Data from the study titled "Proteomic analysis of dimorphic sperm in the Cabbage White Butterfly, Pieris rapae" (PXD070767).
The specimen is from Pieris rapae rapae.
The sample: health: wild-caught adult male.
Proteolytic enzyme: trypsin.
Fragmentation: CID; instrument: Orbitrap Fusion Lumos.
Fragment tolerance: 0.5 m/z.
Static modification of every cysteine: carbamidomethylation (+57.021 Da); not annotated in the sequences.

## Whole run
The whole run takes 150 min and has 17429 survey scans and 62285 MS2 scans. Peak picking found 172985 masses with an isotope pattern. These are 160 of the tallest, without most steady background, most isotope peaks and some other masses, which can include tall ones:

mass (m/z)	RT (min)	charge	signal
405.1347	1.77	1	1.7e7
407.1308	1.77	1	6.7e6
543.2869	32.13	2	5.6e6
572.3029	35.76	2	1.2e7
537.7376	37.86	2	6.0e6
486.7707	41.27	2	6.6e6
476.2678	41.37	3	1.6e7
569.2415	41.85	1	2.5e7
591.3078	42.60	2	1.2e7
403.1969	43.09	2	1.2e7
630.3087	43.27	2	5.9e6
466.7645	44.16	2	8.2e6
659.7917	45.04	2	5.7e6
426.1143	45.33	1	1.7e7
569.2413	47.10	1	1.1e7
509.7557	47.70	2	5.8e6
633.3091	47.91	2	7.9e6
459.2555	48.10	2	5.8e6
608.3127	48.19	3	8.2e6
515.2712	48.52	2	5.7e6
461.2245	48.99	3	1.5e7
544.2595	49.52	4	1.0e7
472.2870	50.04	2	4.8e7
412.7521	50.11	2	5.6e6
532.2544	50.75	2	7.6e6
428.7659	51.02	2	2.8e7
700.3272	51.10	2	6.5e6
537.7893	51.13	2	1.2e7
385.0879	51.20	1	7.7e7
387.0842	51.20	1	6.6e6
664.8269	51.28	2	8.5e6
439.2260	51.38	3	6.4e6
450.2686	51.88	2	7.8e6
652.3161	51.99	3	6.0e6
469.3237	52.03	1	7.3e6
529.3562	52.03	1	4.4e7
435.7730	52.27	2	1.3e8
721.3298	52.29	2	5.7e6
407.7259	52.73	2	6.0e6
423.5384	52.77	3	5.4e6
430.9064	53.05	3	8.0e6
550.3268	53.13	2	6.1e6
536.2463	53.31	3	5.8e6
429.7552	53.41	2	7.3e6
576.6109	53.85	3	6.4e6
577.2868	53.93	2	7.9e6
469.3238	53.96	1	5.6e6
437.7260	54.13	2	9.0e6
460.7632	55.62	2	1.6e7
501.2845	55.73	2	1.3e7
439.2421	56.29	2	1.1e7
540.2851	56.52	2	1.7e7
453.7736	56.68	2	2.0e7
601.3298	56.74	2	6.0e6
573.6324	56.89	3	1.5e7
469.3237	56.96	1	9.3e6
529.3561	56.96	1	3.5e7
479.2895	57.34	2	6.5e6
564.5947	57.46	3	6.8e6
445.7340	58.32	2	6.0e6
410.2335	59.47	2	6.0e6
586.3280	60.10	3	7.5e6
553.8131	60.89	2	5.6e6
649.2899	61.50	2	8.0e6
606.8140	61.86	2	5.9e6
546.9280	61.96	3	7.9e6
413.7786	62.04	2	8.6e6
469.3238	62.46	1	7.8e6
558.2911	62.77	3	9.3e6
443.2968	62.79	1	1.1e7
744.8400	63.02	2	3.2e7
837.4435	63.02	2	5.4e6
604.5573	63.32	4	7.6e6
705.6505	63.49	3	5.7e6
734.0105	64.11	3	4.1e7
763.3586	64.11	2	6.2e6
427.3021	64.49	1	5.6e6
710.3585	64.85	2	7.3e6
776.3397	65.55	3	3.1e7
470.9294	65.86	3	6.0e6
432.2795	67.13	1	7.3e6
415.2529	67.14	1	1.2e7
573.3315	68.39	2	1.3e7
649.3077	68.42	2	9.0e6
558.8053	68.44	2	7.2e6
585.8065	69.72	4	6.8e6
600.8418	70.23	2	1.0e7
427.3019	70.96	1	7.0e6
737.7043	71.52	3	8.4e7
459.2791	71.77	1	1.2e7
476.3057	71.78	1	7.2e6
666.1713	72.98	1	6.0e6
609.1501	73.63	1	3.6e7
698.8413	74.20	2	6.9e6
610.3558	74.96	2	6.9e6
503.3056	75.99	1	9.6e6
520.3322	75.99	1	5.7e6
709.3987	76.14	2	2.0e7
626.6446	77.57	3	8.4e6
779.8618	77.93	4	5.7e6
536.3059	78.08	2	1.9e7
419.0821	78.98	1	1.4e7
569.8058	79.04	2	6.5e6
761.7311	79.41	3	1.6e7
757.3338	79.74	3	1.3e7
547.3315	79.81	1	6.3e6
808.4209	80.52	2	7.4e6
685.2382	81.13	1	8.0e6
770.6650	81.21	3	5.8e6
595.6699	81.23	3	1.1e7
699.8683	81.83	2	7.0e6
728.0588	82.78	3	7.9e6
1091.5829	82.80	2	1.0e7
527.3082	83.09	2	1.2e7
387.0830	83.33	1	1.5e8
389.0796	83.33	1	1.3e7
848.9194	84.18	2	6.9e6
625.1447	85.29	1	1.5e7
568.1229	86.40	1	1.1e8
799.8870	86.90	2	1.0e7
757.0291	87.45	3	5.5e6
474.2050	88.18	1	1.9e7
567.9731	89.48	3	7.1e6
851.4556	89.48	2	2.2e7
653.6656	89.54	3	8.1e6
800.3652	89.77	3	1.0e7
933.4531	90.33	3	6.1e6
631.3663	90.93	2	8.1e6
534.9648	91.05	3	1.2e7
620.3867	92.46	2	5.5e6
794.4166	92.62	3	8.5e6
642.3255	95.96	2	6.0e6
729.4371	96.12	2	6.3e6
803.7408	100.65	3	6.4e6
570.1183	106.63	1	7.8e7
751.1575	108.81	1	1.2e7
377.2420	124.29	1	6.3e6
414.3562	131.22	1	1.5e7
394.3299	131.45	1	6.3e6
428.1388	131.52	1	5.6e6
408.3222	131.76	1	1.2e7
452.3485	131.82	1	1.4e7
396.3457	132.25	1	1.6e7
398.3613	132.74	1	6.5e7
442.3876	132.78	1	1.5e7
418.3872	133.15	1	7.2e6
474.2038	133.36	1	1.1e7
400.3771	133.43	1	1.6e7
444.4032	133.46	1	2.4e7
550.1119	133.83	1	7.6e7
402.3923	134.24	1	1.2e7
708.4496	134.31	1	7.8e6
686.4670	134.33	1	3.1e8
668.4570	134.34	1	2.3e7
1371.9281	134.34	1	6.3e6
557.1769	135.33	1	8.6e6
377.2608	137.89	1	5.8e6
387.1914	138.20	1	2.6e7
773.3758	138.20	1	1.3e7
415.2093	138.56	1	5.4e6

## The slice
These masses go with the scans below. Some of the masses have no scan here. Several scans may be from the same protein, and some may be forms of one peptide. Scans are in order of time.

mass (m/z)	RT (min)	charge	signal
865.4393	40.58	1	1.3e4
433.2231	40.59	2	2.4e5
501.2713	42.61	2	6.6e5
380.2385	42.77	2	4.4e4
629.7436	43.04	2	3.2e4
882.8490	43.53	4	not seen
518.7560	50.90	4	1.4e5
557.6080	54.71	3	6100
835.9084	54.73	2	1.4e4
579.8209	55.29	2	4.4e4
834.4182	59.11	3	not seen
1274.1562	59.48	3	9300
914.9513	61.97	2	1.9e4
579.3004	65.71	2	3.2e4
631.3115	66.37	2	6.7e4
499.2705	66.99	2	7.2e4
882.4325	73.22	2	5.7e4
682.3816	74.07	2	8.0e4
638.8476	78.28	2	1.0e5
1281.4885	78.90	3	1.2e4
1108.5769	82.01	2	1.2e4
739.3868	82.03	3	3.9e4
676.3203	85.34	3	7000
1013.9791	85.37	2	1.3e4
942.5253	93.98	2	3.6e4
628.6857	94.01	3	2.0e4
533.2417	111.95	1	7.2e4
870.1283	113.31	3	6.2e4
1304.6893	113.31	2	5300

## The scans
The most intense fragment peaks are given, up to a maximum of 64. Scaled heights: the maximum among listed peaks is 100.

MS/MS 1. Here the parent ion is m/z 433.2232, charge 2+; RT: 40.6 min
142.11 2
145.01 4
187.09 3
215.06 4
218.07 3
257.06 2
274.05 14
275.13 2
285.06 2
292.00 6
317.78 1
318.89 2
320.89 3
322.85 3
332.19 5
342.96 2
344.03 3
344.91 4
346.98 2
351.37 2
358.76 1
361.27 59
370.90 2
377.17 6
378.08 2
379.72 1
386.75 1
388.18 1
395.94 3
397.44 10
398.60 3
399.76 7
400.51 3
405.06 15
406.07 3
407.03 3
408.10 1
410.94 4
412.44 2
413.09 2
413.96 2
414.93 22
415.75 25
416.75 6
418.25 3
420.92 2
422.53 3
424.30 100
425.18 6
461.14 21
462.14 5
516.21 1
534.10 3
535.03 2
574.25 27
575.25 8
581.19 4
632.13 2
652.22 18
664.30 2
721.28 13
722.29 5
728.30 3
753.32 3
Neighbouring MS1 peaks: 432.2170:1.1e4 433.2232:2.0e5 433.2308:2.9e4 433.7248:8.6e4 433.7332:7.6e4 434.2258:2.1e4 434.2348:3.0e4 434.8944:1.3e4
Assignment: GSFIENAK, probability 0.99
Protein: Uncharacterized protein (PMACD_LOCUS11706, A0A821VES5, Pieris macdunnoughi)
Assigned peaks: y2 218.07; y3 332.19; y4 461.14; y5 574.25; y6 721.28; y6^2 361.27; b2 145.01; b3 292.00; b4 405.06; b5 534.10; b3-H2O 274.05; a4 377.17; precursor-H2O^2 424.30; b4 M+1 406.07; y4 M+1 462.14; y5 M+1 575.25; y6 M+1 722.29

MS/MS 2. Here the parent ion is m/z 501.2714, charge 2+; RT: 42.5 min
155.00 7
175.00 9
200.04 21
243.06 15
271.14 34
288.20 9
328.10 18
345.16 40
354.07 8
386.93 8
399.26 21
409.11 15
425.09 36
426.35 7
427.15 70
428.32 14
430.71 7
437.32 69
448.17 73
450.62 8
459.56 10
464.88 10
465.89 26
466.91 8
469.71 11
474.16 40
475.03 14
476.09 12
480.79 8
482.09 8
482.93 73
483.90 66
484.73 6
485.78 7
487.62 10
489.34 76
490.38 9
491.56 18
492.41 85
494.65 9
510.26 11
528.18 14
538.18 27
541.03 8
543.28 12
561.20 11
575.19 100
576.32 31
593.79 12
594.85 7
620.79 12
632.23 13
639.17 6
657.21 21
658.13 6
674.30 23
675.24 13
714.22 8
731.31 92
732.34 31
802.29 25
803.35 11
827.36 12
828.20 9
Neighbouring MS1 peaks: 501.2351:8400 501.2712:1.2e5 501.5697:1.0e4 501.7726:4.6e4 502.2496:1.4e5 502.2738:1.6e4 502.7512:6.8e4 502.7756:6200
Assignment: GAAAGVTEGLR, probability 0.99
Protein: Proline-rich seminal protein 1 (PRSP1, A0A1B2RWD9, Pieris rapae)
Assigned peaks: y1 175.00; y3 345.16; y4 474.16; y5 575.19; y6 674.30; y7 731.31; y8 802.29; y9^2 437.32; b3 200.04; b4 271.14; b5 328.10; b6 427.15; b7 528.18; b8 657.21; b9 714.22; b10 827.36; b6-H2O 409.11; b7-H2O 510.26; b8-H2O 639.17; a4 243.06; y2 or y5^2 288.20; precursor-H2O^2 492.41; b6 M+1 428.32; y4 M+1 475.03; y5 M+1 576.32; b8 M+1 658.13; y6 M+1 675.24; y7 M+1 732.34; y8 M+1 803.35

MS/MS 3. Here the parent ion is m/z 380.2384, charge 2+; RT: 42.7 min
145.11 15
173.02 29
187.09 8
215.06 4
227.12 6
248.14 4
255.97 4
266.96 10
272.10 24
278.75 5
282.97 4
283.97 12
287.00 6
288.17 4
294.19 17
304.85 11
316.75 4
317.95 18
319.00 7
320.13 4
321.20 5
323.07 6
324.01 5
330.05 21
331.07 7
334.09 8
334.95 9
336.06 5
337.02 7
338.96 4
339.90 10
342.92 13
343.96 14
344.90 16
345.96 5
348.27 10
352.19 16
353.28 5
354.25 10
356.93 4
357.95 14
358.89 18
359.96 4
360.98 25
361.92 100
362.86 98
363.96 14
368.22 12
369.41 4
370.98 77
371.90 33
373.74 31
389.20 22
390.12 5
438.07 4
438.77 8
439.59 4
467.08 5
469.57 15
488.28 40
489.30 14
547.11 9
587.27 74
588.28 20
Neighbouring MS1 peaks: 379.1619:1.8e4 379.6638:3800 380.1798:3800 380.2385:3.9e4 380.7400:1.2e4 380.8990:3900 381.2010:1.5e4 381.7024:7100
Assignment: TAVVTIR, probability 0.75
Protein: Hemolin (PIBRA_LOCUS14190, A0A9P0XKL2, Pieris brassicae), if the peptide is right
Assigned peaks: y2 288.17; y3 389.20; y4 488.28; y5 587.27; y5^2 294.19; b2 173.02; b3 272.10; a2 145.11; precursor-H2O^2 370.98; y3 M+1 390.12; y4 M+1 489.30; y5 M+1 588.28

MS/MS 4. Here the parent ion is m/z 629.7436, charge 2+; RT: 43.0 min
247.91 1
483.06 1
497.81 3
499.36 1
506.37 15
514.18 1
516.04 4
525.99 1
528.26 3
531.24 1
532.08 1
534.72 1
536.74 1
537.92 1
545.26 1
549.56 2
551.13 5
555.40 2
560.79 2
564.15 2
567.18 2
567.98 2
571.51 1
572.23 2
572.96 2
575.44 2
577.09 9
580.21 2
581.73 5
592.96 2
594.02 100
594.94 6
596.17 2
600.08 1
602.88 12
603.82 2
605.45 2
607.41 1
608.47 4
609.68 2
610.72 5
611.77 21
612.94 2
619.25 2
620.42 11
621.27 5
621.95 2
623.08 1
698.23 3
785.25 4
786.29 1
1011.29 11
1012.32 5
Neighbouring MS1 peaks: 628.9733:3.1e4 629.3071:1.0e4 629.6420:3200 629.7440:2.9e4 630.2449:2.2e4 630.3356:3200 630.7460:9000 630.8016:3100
Assignment: CSPESFTCDR, probability 0.65
Protein: Hemolin (PIBRA_LOCUS14190, A0A9P0XKL2, Pieris brassicae), if the peptide is right
Assigned peaks: y4 551.13; y5 698.23; y6 785.25; y8 1011.29; y8^2 506.37; precursor-H2O^2 620.42; y6 M+1 786.29; y8 M+1 1012.32

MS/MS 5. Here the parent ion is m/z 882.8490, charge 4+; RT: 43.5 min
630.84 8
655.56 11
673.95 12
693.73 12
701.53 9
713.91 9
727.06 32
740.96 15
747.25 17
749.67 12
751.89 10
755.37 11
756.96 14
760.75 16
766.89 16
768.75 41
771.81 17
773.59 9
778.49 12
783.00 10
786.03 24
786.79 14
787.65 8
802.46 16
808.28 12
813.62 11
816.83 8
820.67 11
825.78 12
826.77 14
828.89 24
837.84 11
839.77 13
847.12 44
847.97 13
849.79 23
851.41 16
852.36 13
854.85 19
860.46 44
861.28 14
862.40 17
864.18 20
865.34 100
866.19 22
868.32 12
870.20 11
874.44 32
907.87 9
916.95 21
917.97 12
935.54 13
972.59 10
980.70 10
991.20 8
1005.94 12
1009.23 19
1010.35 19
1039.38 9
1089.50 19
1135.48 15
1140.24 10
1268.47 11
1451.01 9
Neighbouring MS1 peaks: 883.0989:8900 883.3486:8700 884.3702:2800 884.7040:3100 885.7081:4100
Assignment: KIDCDDGSDEDTCGQNGLCQPNEYQCANHK, probability 0.90
Protein: Hemolin (PIBRA_LOCUS14190, A0A9P0XKL2, Pieris brassicae)
Assigned peaks: y15^2 916.95; y18^2 1089.50; y18^3 727.06; y19^2 1140.24; b6 747.25; b10 1135.48; b18^2 991.20

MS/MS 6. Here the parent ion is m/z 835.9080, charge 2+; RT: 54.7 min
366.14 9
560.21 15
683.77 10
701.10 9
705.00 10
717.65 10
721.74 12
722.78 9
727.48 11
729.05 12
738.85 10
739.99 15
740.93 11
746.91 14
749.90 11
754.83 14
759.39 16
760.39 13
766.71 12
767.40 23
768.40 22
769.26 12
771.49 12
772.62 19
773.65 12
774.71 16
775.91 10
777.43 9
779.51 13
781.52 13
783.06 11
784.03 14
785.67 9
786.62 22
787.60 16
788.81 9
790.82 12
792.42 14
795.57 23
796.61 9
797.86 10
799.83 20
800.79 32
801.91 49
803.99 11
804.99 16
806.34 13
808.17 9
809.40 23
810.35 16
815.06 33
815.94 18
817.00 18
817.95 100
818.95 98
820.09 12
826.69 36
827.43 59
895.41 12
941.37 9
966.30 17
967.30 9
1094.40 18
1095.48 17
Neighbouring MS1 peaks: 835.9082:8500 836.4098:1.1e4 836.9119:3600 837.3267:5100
Assignment: QYTALQAQSYNEVR, probability 0.90
Protein: IC97/Casc1 N-terminal domain-containing protein (PIBRA_LOCUS8818, A0A9P0TP87, Pieris brassicae)
Assigned peaks: y6 767.40; y7 895.41; y8 966.30; y9 1094.40; b5-NH3 560.21; precursor-H2O^2 826.69; y8 M+1 967.30

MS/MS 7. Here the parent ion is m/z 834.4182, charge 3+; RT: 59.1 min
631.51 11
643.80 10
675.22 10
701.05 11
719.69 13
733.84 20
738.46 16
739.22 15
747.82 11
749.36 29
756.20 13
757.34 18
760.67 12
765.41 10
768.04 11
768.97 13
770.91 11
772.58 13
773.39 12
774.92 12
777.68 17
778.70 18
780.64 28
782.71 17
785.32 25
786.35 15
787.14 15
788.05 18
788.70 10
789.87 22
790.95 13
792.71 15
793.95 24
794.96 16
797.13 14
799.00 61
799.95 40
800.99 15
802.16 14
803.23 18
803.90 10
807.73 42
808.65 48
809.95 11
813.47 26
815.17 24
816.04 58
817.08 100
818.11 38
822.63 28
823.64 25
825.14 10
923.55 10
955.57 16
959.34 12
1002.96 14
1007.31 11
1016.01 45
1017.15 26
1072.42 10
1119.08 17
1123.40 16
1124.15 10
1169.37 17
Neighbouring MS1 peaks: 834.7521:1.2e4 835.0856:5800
Assignment: QQTINNQYYYQPLRN(deam)GATVTK, probability 0.40
Protein: Hemolin (PIBRA_LOCUS14190, A0A9P0XKL2, Pieris brassicae), if the peptide is right
Assigned peaks: y17^2 1016.01; y19^2 1123.40

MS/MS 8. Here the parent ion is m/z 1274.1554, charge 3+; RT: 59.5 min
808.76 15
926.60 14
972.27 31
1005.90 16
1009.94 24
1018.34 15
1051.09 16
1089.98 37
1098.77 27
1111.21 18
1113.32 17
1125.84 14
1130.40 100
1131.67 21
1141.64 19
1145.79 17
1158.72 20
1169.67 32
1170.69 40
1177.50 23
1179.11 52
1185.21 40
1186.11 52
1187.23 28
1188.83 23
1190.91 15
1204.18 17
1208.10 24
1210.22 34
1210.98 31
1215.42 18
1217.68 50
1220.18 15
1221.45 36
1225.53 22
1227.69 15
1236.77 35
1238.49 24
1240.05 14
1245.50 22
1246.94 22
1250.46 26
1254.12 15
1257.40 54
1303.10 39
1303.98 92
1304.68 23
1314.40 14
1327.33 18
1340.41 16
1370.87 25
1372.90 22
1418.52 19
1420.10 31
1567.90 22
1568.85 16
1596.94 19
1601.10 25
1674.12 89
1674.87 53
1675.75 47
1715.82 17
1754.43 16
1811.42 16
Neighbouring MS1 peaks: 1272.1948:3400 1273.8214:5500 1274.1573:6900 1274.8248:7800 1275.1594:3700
Assignment: VVDCPDGEDEVACDCRPDEFQCQDDGSCIESR isolated at M+1, probability 0.35 or VVDCPDGEDEVACDCRPDEFQCQ(deam)DDGSCIESR, probability 0.10
Deamidation and a 13C precursor both add about 1 Da.
Protein: Hemolin (PIBRA_LOCUS14190, A0A9P0XKL2, Pieris brassicae), if the peptide is right
Assigned peaks (top candidate): y16^2 972.27; y18^2 1130.40; y21^2 1303.10; y26^2 1567.90; y28^2 1674.12; y29^3 1169.67; y30^2 1811.42; y30^3 1208.10; b11 1215.42; b21-H2O^2 1238.49; a13 1418.52

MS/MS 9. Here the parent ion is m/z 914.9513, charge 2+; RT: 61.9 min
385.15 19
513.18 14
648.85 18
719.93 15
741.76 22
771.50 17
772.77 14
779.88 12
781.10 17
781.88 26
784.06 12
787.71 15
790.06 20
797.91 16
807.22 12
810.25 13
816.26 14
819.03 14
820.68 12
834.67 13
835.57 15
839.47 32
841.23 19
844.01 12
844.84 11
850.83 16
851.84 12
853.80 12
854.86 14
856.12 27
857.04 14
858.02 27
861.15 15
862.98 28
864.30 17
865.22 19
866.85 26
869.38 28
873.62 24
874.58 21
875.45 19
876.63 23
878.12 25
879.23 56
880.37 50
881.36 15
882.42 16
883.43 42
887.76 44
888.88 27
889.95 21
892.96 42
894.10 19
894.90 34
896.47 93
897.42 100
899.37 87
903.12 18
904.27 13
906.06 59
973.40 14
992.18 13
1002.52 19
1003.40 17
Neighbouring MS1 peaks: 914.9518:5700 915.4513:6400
Assignment: QQTINNQYYYQPLR, probability 0.90
Protein: Hemolin (PIBRA_LOCUS14190, A0A9P0XKL2, Pieris brassicae)
Assigned peaks: y3 385.15; y4 513.18; y6 839.47; y7 1002.52; b8-NH3 973.40; precursor-H2O^2 906.06

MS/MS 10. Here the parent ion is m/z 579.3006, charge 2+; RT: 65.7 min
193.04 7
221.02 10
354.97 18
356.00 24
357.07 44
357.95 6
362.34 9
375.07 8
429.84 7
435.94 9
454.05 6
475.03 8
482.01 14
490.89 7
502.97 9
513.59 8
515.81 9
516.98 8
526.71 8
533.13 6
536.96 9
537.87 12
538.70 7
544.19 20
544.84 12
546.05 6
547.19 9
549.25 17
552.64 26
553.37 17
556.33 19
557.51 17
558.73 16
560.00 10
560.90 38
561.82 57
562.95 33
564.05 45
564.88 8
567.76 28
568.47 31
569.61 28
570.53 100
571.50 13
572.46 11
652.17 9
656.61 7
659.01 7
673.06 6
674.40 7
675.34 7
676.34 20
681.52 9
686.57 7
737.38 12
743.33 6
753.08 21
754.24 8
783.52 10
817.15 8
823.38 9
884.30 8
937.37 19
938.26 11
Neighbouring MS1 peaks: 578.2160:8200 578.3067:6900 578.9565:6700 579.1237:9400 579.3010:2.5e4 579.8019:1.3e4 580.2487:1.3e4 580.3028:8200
Assignment: GYGGFTSLTVR, probability 0.98
Protein: Hemolin (PIBRA_LOCUS14190, A0A9P0XKL2, Pieris brassicae)
Assigned peaks: y3 375.07; y6 676.34; y7 823.38; y9 937.37; b2 221.02; b5 482.01; b9 884.30; y3-H2O 357.07; b7-H2O 652.17; a2 193.04; a5 454.05; precursor-H2O^2 570.53; y3-H2O M+1 357.95; y9 M+1 938.26

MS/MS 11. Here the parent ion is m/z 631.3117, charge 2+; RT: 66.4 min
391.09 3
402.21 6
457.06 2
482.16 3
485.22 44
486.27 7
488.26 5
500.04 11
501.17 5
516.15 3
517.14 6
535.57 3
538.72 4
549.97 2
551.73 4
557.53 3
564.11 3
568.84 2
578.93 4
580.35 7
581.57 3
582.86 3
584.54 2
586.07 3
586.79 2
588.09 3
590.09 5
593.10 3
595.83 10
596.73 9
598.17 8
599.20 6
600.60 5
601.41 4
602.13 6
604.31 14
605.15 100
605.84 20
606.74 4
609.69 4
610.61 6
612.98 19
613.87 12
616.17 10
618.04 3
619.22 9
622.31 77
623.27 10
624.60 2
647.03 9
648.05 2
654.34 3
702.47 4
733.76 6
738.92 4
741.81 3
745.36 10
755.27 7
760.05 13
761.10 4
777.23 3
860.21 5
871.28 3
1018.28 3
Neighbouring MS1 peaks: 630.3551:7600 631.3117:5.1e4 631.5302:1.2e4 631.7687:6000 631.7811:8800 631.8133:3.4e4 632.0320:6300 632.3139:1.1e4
Assignment: QDGTDFLPNVR, probability 0.99
Protein: Hemolin (PIBRA_LOCUS14190, A0A9P0XKL2, Pieris brassicae)
Assigned peaks: y4 485.22; y5 598.17; y6 745.36; b4 402.21; b5 517.14; b7 777.23; b5-NH3 500.04; precursor-H2O^2 622.31; y4 M+1 486.27; b5-NH3 M+1 501.17

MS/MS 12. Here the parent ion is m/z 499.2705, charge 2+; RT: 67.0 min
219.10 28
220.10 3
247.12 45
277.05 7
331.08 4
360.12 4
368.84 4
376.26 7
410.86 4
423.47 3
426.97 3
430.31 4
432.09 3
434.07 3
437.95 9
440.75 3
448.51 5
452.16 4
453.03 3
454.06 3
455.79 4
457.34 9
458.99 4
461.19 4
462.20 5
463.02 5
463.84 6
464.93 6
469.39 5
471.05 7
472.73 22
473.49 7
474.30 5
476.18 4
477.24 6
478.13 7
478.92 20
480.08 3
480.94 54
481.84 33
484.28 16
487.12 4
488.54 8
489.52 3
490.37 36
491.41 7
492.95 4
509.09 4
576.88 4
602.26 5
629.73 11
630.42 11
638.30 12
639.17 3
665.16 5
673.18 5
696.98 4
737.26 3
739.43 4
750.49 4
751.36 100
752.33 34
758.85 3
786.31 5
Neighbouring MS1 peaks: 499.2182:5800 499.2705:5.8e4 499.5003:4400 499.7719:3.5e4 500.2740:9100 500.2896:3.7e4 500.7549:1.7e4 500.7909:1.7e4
Assignment: FVIENFTK, probability 0.90
Protein: Sperm microtubule inner protein 1 C-terminal domain-containing protein (PIBRA_LOCUS4007, A0A9P0X922, Pieris brassicae)
Assigned peaks: y5 638.30; y6 751.36; b2 247.12; b3 360.12; b6 750.49; a2 219.10; precursor-H2O^2 490.37; y5 M+1 639.17; y6 M+1 752.33

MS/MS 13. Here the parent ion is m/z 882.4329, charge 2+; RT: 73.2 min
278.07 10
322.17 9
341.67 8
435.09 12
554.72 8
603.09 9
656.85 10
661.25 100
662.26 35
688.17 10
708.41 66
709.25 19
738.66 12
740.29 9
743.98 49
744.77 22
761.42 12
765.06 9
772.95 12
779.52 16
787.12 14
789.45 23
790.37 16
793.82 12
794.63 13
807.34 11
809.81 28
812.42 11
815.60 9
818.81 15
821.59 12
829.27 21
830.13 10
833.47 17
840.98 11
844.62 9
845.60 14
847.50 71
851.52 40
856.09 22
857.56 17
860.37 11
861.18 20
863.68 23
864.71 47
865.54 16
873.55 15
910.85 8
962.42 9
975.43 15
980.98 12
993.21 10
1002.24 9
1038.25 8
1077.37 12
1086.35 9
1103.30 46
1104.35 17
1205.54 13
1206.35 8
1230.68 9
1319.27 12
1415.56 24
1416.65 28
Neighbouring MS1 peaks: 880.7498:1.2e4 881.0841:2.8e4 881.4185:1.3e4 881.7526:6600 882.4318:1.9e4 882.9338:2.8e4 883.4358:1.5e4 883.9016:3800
Assignment: YNAPIETDAQPELFR, probability 0.99
Protein: Hemolin (PIBRA_LOCUS14190, A0A9P0XKL2, Pieris brassicae)
Assigned peaks: y2 322.17; y3 435.09; y5 661.25; y7 860.37; y10 1205.54; y12 1415.56; y12^2 708.41; y13^2 743.98; b2 278.07; b6 688.17; b10 1103.30; b10-NH3 1086.35; y6 or b7 789.45; y8 or b9 975.43; precursor-H2O^2 873.55; y5 M+1 662.26; b10 M+1 1104.35; y10 M+1 1206.35

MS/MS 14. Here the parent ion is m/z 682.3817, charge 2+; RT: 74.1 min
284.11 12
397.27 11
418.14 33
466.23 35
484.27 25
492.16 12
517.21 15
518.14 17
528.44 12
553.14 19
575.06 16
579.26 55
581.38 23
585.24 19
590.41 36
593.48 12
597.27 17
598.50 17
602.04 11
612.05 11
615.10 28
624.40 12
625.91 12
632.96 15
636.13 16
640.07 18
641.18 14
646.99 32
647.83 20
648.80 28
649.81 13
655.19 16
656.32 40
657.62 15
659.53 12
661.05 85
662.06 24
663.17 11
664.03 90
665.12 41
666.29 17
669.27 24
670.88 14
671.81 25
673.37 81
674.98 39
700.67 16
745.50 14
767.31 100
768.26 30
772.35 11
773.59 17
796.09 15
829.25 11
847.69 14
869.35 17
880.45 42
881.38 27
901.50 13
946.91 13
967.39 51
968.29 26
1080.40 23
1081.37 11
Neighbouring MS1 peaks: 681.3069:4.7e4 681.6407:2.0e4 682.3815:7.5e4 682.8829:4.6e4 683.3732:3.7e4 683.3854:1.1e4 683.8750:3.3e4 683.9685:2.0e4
Assignment: IAVLSISYVNER, probability 0.99
Protein: Hemolin (PIBRA_LOCUS14190, A0A9P0XKL2, Pieris brassicae)
Assigned peaks: y3 418.14; y4 517.21; y6 767.31; y7 880.45; y8 967.39; y9 1080.40; y10^2 590.41; y11^2 625.91; b3 284.11; b4 397.27; b5 484.27; b6 597.27; b5-H2O 466.23; precursor-H2O^2 673.37; y6 M+1 768.26; y7 M+1 881.38; y8 M+1 968.29; y9 M+1 1081.37

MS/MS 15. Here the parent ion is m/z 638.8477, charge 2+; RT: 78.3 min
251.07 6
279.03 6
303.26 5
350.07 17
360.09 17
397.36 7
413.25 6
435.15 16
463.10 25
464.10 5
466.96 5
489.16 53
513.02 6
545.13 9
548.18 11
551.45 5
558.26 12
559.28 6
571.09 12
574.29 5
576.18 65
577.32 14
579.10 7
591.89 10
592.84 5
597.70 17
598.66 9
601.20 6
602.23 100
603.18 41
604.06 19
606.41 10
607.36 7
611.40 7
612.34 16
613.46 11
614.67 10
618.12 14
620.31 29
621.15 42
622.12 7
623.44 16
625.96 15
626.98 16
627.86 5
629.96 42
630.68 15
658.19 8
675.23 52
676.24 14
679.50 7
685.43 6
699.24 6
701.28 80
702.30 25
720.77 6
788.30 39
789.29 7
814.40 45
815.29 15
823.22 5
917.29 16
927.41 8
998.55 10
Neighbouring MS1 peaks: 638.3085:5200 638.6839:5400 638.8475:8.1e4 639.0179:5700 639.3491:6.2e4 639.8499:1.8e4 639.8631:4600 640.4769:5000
Assignment: YDALLVIENAR, probability 0.99
Protein: Hemolin (PIBRA_LOCUS14190, A0A9P0XKL2, Pieris brassicae)
Assigned peaks: y3 360.09; y4 489.16; y5 602.23; y6 701.28; y7 814.40; y8 927.41; y9 998.55; b2 279.03; b3 350.07; b4 463.10; b5 576.18; b6 675.23; b7 788.30; b8 917.29; b5-H2O 558.26; a2 251.07; a4 435.15; a5 or y10-H2O^2 548.18; precursor-H2O^2 629.96; b4 M+1 464.10; b5-H2O M+1 559.28; b5 M+1 577.32; y5 M+1 603.18; b6 M+1 676.24; y6 M+1 702.30; b7 M+1 789.29; y7 M+1 815.29

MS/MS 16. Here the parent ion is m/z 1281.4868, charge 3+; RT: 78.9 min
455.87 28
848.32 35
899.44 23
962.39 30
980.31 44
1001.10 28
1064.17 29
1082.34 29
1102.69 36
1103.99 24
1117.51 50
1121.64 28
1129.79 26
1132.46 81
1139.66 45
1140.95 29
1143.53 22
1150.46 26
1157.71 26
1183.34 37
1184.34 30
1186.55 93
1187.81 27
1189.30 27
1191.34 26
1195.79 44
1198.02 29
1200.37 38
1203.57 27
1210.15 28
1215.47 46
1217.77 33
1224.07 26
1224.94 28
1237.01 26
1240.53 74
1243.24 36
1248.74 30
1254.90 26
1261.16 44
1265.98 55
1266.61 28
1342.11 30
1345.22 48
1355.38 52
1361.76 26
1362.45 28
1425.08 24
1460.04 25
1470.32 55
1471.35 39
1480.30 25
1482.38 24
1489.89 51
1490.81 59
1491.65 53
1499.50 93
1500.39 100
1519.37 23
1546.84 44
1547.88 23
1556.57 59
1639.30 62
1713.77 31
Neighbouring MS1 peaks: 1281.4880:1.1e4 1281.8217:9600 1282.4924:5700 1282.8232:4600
Assignment: CIDETLICDGVSDCSDSSDEIDCNTCDGPNDFR isolated at M+1, probability 0.85
Protein: a variant or close relative of Hemolin (PIBRA_LOCUS14190, A0A9P0XKL2, Pieris brassicae)
Assigned peaks: y8 980.31; y11 1355.38; y12 1470.32; y17^2 1001.10; y19^2 1102.69; y24^2 1361.76; y26^2 1499.50; b20^2 1129.79; b21^2 1186.55; y8-H2O 962.39; y12 M+1 1471.35

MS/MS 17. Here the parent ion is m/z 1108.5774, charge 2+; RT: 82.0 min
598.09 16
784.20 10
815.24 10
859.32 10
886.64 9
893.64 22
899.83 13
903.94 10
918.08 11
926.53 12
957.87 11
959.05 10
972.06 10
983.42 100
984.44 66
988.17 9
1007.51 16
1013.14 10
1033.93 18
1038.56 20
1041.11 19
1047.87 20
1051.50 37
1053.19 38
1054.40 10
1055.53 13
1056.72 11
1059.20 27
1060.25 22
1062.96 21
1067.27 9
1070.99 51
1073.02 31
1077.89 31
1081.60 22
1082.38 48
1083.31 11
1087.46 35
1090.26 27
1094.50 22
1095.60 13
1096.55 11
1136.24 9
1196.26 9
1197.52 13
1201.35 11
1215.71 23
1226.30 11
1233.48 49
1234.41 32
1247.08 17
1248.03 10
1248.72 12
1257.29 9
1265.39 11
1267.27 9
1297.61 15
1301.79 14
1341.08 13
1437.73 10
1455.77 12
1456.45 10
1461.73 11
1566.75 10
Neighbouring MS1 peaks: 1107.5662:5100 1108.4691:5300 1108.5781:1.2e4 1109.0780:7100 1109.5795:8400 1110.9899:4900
Assignment: SITVVCTGTTNVPAGAINWVR, probability 0.90
Protein: Hemolin (PIBRA_LOCUS14190, A0A9P0XKL2, Pieris brassicae)
Assigned peaks: y7 815.24; y9 983.42; y10 1082.38; y12 1297.61; y14 1455.77; y18^2 957.87; b12 1233.48; y9 M+1 984.44; y10 M+1 1083.31; b12 M+1 1234.41

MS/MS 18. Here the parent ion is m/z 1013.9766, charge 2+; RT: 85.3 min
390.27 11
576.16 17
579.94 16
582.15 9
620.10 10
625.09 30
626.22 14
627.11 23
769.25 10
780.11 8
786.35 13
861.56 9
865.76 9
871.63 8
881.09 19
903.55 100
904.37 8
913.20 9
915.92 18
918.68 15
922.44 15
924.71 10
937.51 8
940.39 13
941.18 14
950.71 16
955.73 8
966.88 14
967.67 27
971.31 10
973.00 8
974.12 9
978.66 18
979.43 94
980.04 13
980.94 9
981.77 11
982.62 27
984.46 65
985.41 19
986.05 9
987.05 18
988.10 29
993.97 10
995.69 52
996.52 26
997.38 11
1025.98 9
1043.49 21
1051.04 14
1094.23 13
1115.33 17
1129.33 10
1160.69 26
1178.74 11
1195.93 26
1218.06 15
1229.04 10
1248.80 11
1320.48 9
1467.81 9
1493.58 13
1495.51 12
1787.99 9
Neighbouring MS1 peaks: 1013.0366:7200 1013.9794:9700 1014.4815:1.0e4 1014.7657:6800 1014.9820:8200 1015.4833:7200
Assignment: SADLFTYNMPTPLGEGGTR, probability 0.90
Protein: Hemolin (PIBRA_LOCUS14190, A0A9P0XKL2, Pieris brassicae)
Assigned peaks: y4 390.27; y6 576.16; y8 786.35; y10 984.46; y11 1115.33; y14 1493.58; b9 1043.49; y8-NH3 769.25; b12-H2O 1320.48; y10 M+1 985.41

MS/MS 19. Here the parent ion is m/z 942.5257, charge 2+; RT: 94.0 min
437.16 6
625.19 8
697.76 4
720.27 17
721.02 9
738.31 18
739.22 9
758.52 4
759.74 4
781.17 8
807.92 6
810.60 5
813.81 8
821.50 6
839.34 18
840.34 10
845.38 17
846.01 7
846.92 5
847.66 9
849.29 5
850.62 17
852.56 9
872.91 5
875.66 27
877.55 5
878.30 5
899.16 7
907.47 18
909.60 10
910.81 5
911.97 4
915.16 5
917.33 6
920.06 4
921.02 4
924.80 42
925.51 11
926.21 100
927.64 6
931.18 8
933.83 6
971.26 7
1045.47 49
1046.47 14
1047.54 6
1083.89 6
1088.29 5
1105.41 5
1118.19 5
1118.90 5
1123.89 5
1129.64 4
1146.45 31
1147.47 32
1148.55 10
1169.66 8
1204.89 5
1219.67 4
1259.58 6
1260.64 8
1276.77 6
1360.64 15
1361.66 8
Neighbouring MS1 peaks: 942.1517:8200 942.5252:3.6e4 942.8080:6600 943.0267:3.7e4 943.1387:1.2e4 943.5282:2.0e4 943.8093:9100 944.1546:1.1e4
Assignment: SPPEITITPSNFIQVIK, probability 0.90
Protein: Hemolin (PIBRA_LOCUS14190, A0A9P0XKL2, Pieris brassicae)
Assigned peaks: y9 1045.47; y10 1146.45; y11 1259.58; y12 1360.64; y15^2 850.62; b6 625.19; b7 738.31; b8 839.34; b7-H2O 720.27; b7 M+1 739.22; b8 M+1 840.34; y9 M+1 1046.47; y12 M+1 1361.66

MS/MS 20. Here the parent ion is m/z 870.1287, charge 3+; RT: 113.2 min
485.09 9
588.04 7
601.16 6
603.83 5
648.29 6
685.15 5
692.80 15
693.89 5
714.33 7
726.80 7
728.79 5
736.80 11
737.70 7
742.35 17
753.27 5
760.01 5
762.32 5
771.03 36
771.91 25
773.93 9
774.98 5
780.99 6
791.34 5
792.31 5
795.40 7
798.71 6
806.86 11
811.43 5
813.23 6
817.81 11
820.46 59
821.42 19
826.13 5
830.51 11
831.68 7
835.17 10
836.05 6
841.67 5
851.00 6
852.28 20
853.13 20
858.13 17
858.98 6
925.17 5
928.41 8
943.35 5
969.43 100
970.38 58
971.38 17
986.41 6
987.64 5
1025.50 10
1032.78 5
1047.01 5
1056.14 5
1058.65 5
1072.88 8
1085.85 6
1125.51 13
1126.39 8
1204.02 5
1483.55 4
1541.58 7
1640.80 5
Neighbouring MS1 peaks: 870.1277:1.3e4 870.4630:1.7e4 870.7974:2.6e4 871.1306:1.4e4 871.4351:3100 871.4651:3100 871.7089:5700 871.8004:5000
Assignment: LNPGDTLTLVCEAVGVPTPLISWR, probability 0.90
Protein: Hemolin (PIBRA_LOCUS14190, A0A9P0XKL2, Pieris brassicae)
Assigned peaks: y8 969.43; y8^2 485.09; y10 1125.51; b13^2 692.80; b14 1483.55; b14^2 742.35; b15^2 771.03; b16^2 820.46; y6-H2O 753.27; b16-H2O^2 811.43; y8 M+1 970.38; y10 M+1 1126.39

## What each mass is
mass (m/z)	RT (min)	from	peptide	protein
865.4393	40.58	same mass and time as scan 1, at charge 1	GSFIENAK	Uncharacterized protein (A0A821VES5)
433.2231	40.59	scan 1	GSFIENAK	Uncharacterized protein (A0A821VES5)
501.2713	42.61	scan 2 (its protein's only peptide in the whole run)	GAAAGVTEGLR	PRSP1 (rests on one peptide)
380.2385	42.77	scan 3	TAVVTIR (uncertain)	Hemolin (A0A9P0XKL2), if the peptide is right
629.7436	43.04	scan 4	CSPESFTCDR (uncertain)	Hemolin (A0A9P0XKL2), if the peptide is right
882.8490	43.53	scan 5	KIDCDDGSDEDTCGQNGLCQPNEYQCANHK	Hemolin (A0A9P0XKL2)
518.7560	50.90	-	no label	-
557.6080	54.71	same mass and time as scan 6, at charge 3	QYTALQAQSYNEVR	IC97/Casc1 N-terminal domain-containing protein (A0A9P0TP87)
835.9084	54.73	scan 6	QYTALQAQSYNEVR	IC97/Casc1 N-terminal domain-containing protein (A0A9P0TP87)
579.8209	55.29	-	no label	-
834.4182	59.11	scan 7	QQTINNQYYYQPLRN(deam)GATVTK (only a guess)	Hemolin (A0A9P0XKL2), if the peptide is right
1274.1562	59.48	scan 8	VVDCPDGEDEVACDCRPDEFQCQDDGSCIESR isolated at M+1 (only a guess)	Hemolin (A0A9P0XKL2), if the peptide is right
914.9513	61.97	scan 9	QQTINNQYYYQPLR	Hemolin (A0A9P0XKL2)
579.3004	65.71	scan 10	GYGGFTSLTVR	Hemolin (A0A9P0XKL2)
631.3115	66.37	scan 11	QDGTDFLPNVR	Hemolin (A0A9P0XKL2)
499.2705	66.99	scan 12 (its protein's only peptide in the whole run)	FVIENFTK	Sperm microtubule inner protein 1 C-terminal domain-containing protein (A0A9P0X922) (rests on one peptide)
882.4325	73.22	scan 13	YNAPIETDAQPELFR	Hemolin (A0A9P0XKL2)
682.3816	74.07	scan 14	IAVLSISYVNER	Hemolin (A0A9P0XKL2)
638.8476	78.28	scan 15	YDALLVIENAR	Hemolin (A0A9P0XKL2)
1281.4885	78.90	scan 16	CIDETLICDGVSDCSDSSDEIDCNTCDGPNDFR isolated at M+1	a variant or close relative of Hemolin (A0A9P0XKL2)
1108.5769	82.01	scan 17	SITVVCTGTTNVPAGAINWVR	Hemolin (A0A9P0XKL2)
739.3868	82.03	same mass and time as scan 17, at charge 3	SITVVCTGTTNVPAGAINWVR	Hemolin (A0A9P0XKL2)
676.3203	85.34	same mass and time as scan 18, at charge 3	SADLFTYNMPTPLGEGGTR	Hemolin (A0A9P0XKL2)
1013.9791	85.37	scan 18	SADLFTYNMPTPLGEGGTR	Hemolin (A0A9P0XKL2)
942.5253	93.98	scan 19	SPPEITITPSNFIQVIK	Hemolin (A0A9P0XKL2)
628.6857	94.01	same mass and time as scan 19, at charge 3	SPPEITITPSNFIQVIK	Hemolin (A0A9P0XKL2)
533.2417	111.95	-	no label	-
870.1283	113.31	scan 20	LNPGDTLTLVCEAVGVPTPLISWR	Hemolin (A0A9P0XKL2)
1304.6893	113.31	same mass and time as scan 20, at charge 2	LNPGDTLTLVCEAVGVPTPLISWR	Hemolin (A0A9P0XKL2)

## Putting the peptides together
- Scans 5, 9, 10, 11, 13, 14, 15, 16, 17, 18, 19 and 20: 12 peptides of Hemolin (PIBRA_LOCUS14190, A0A9P0XKL2, Pieris brassicae) or of its close relatives. Scans 3, 4, 7 and 8 may belong here too.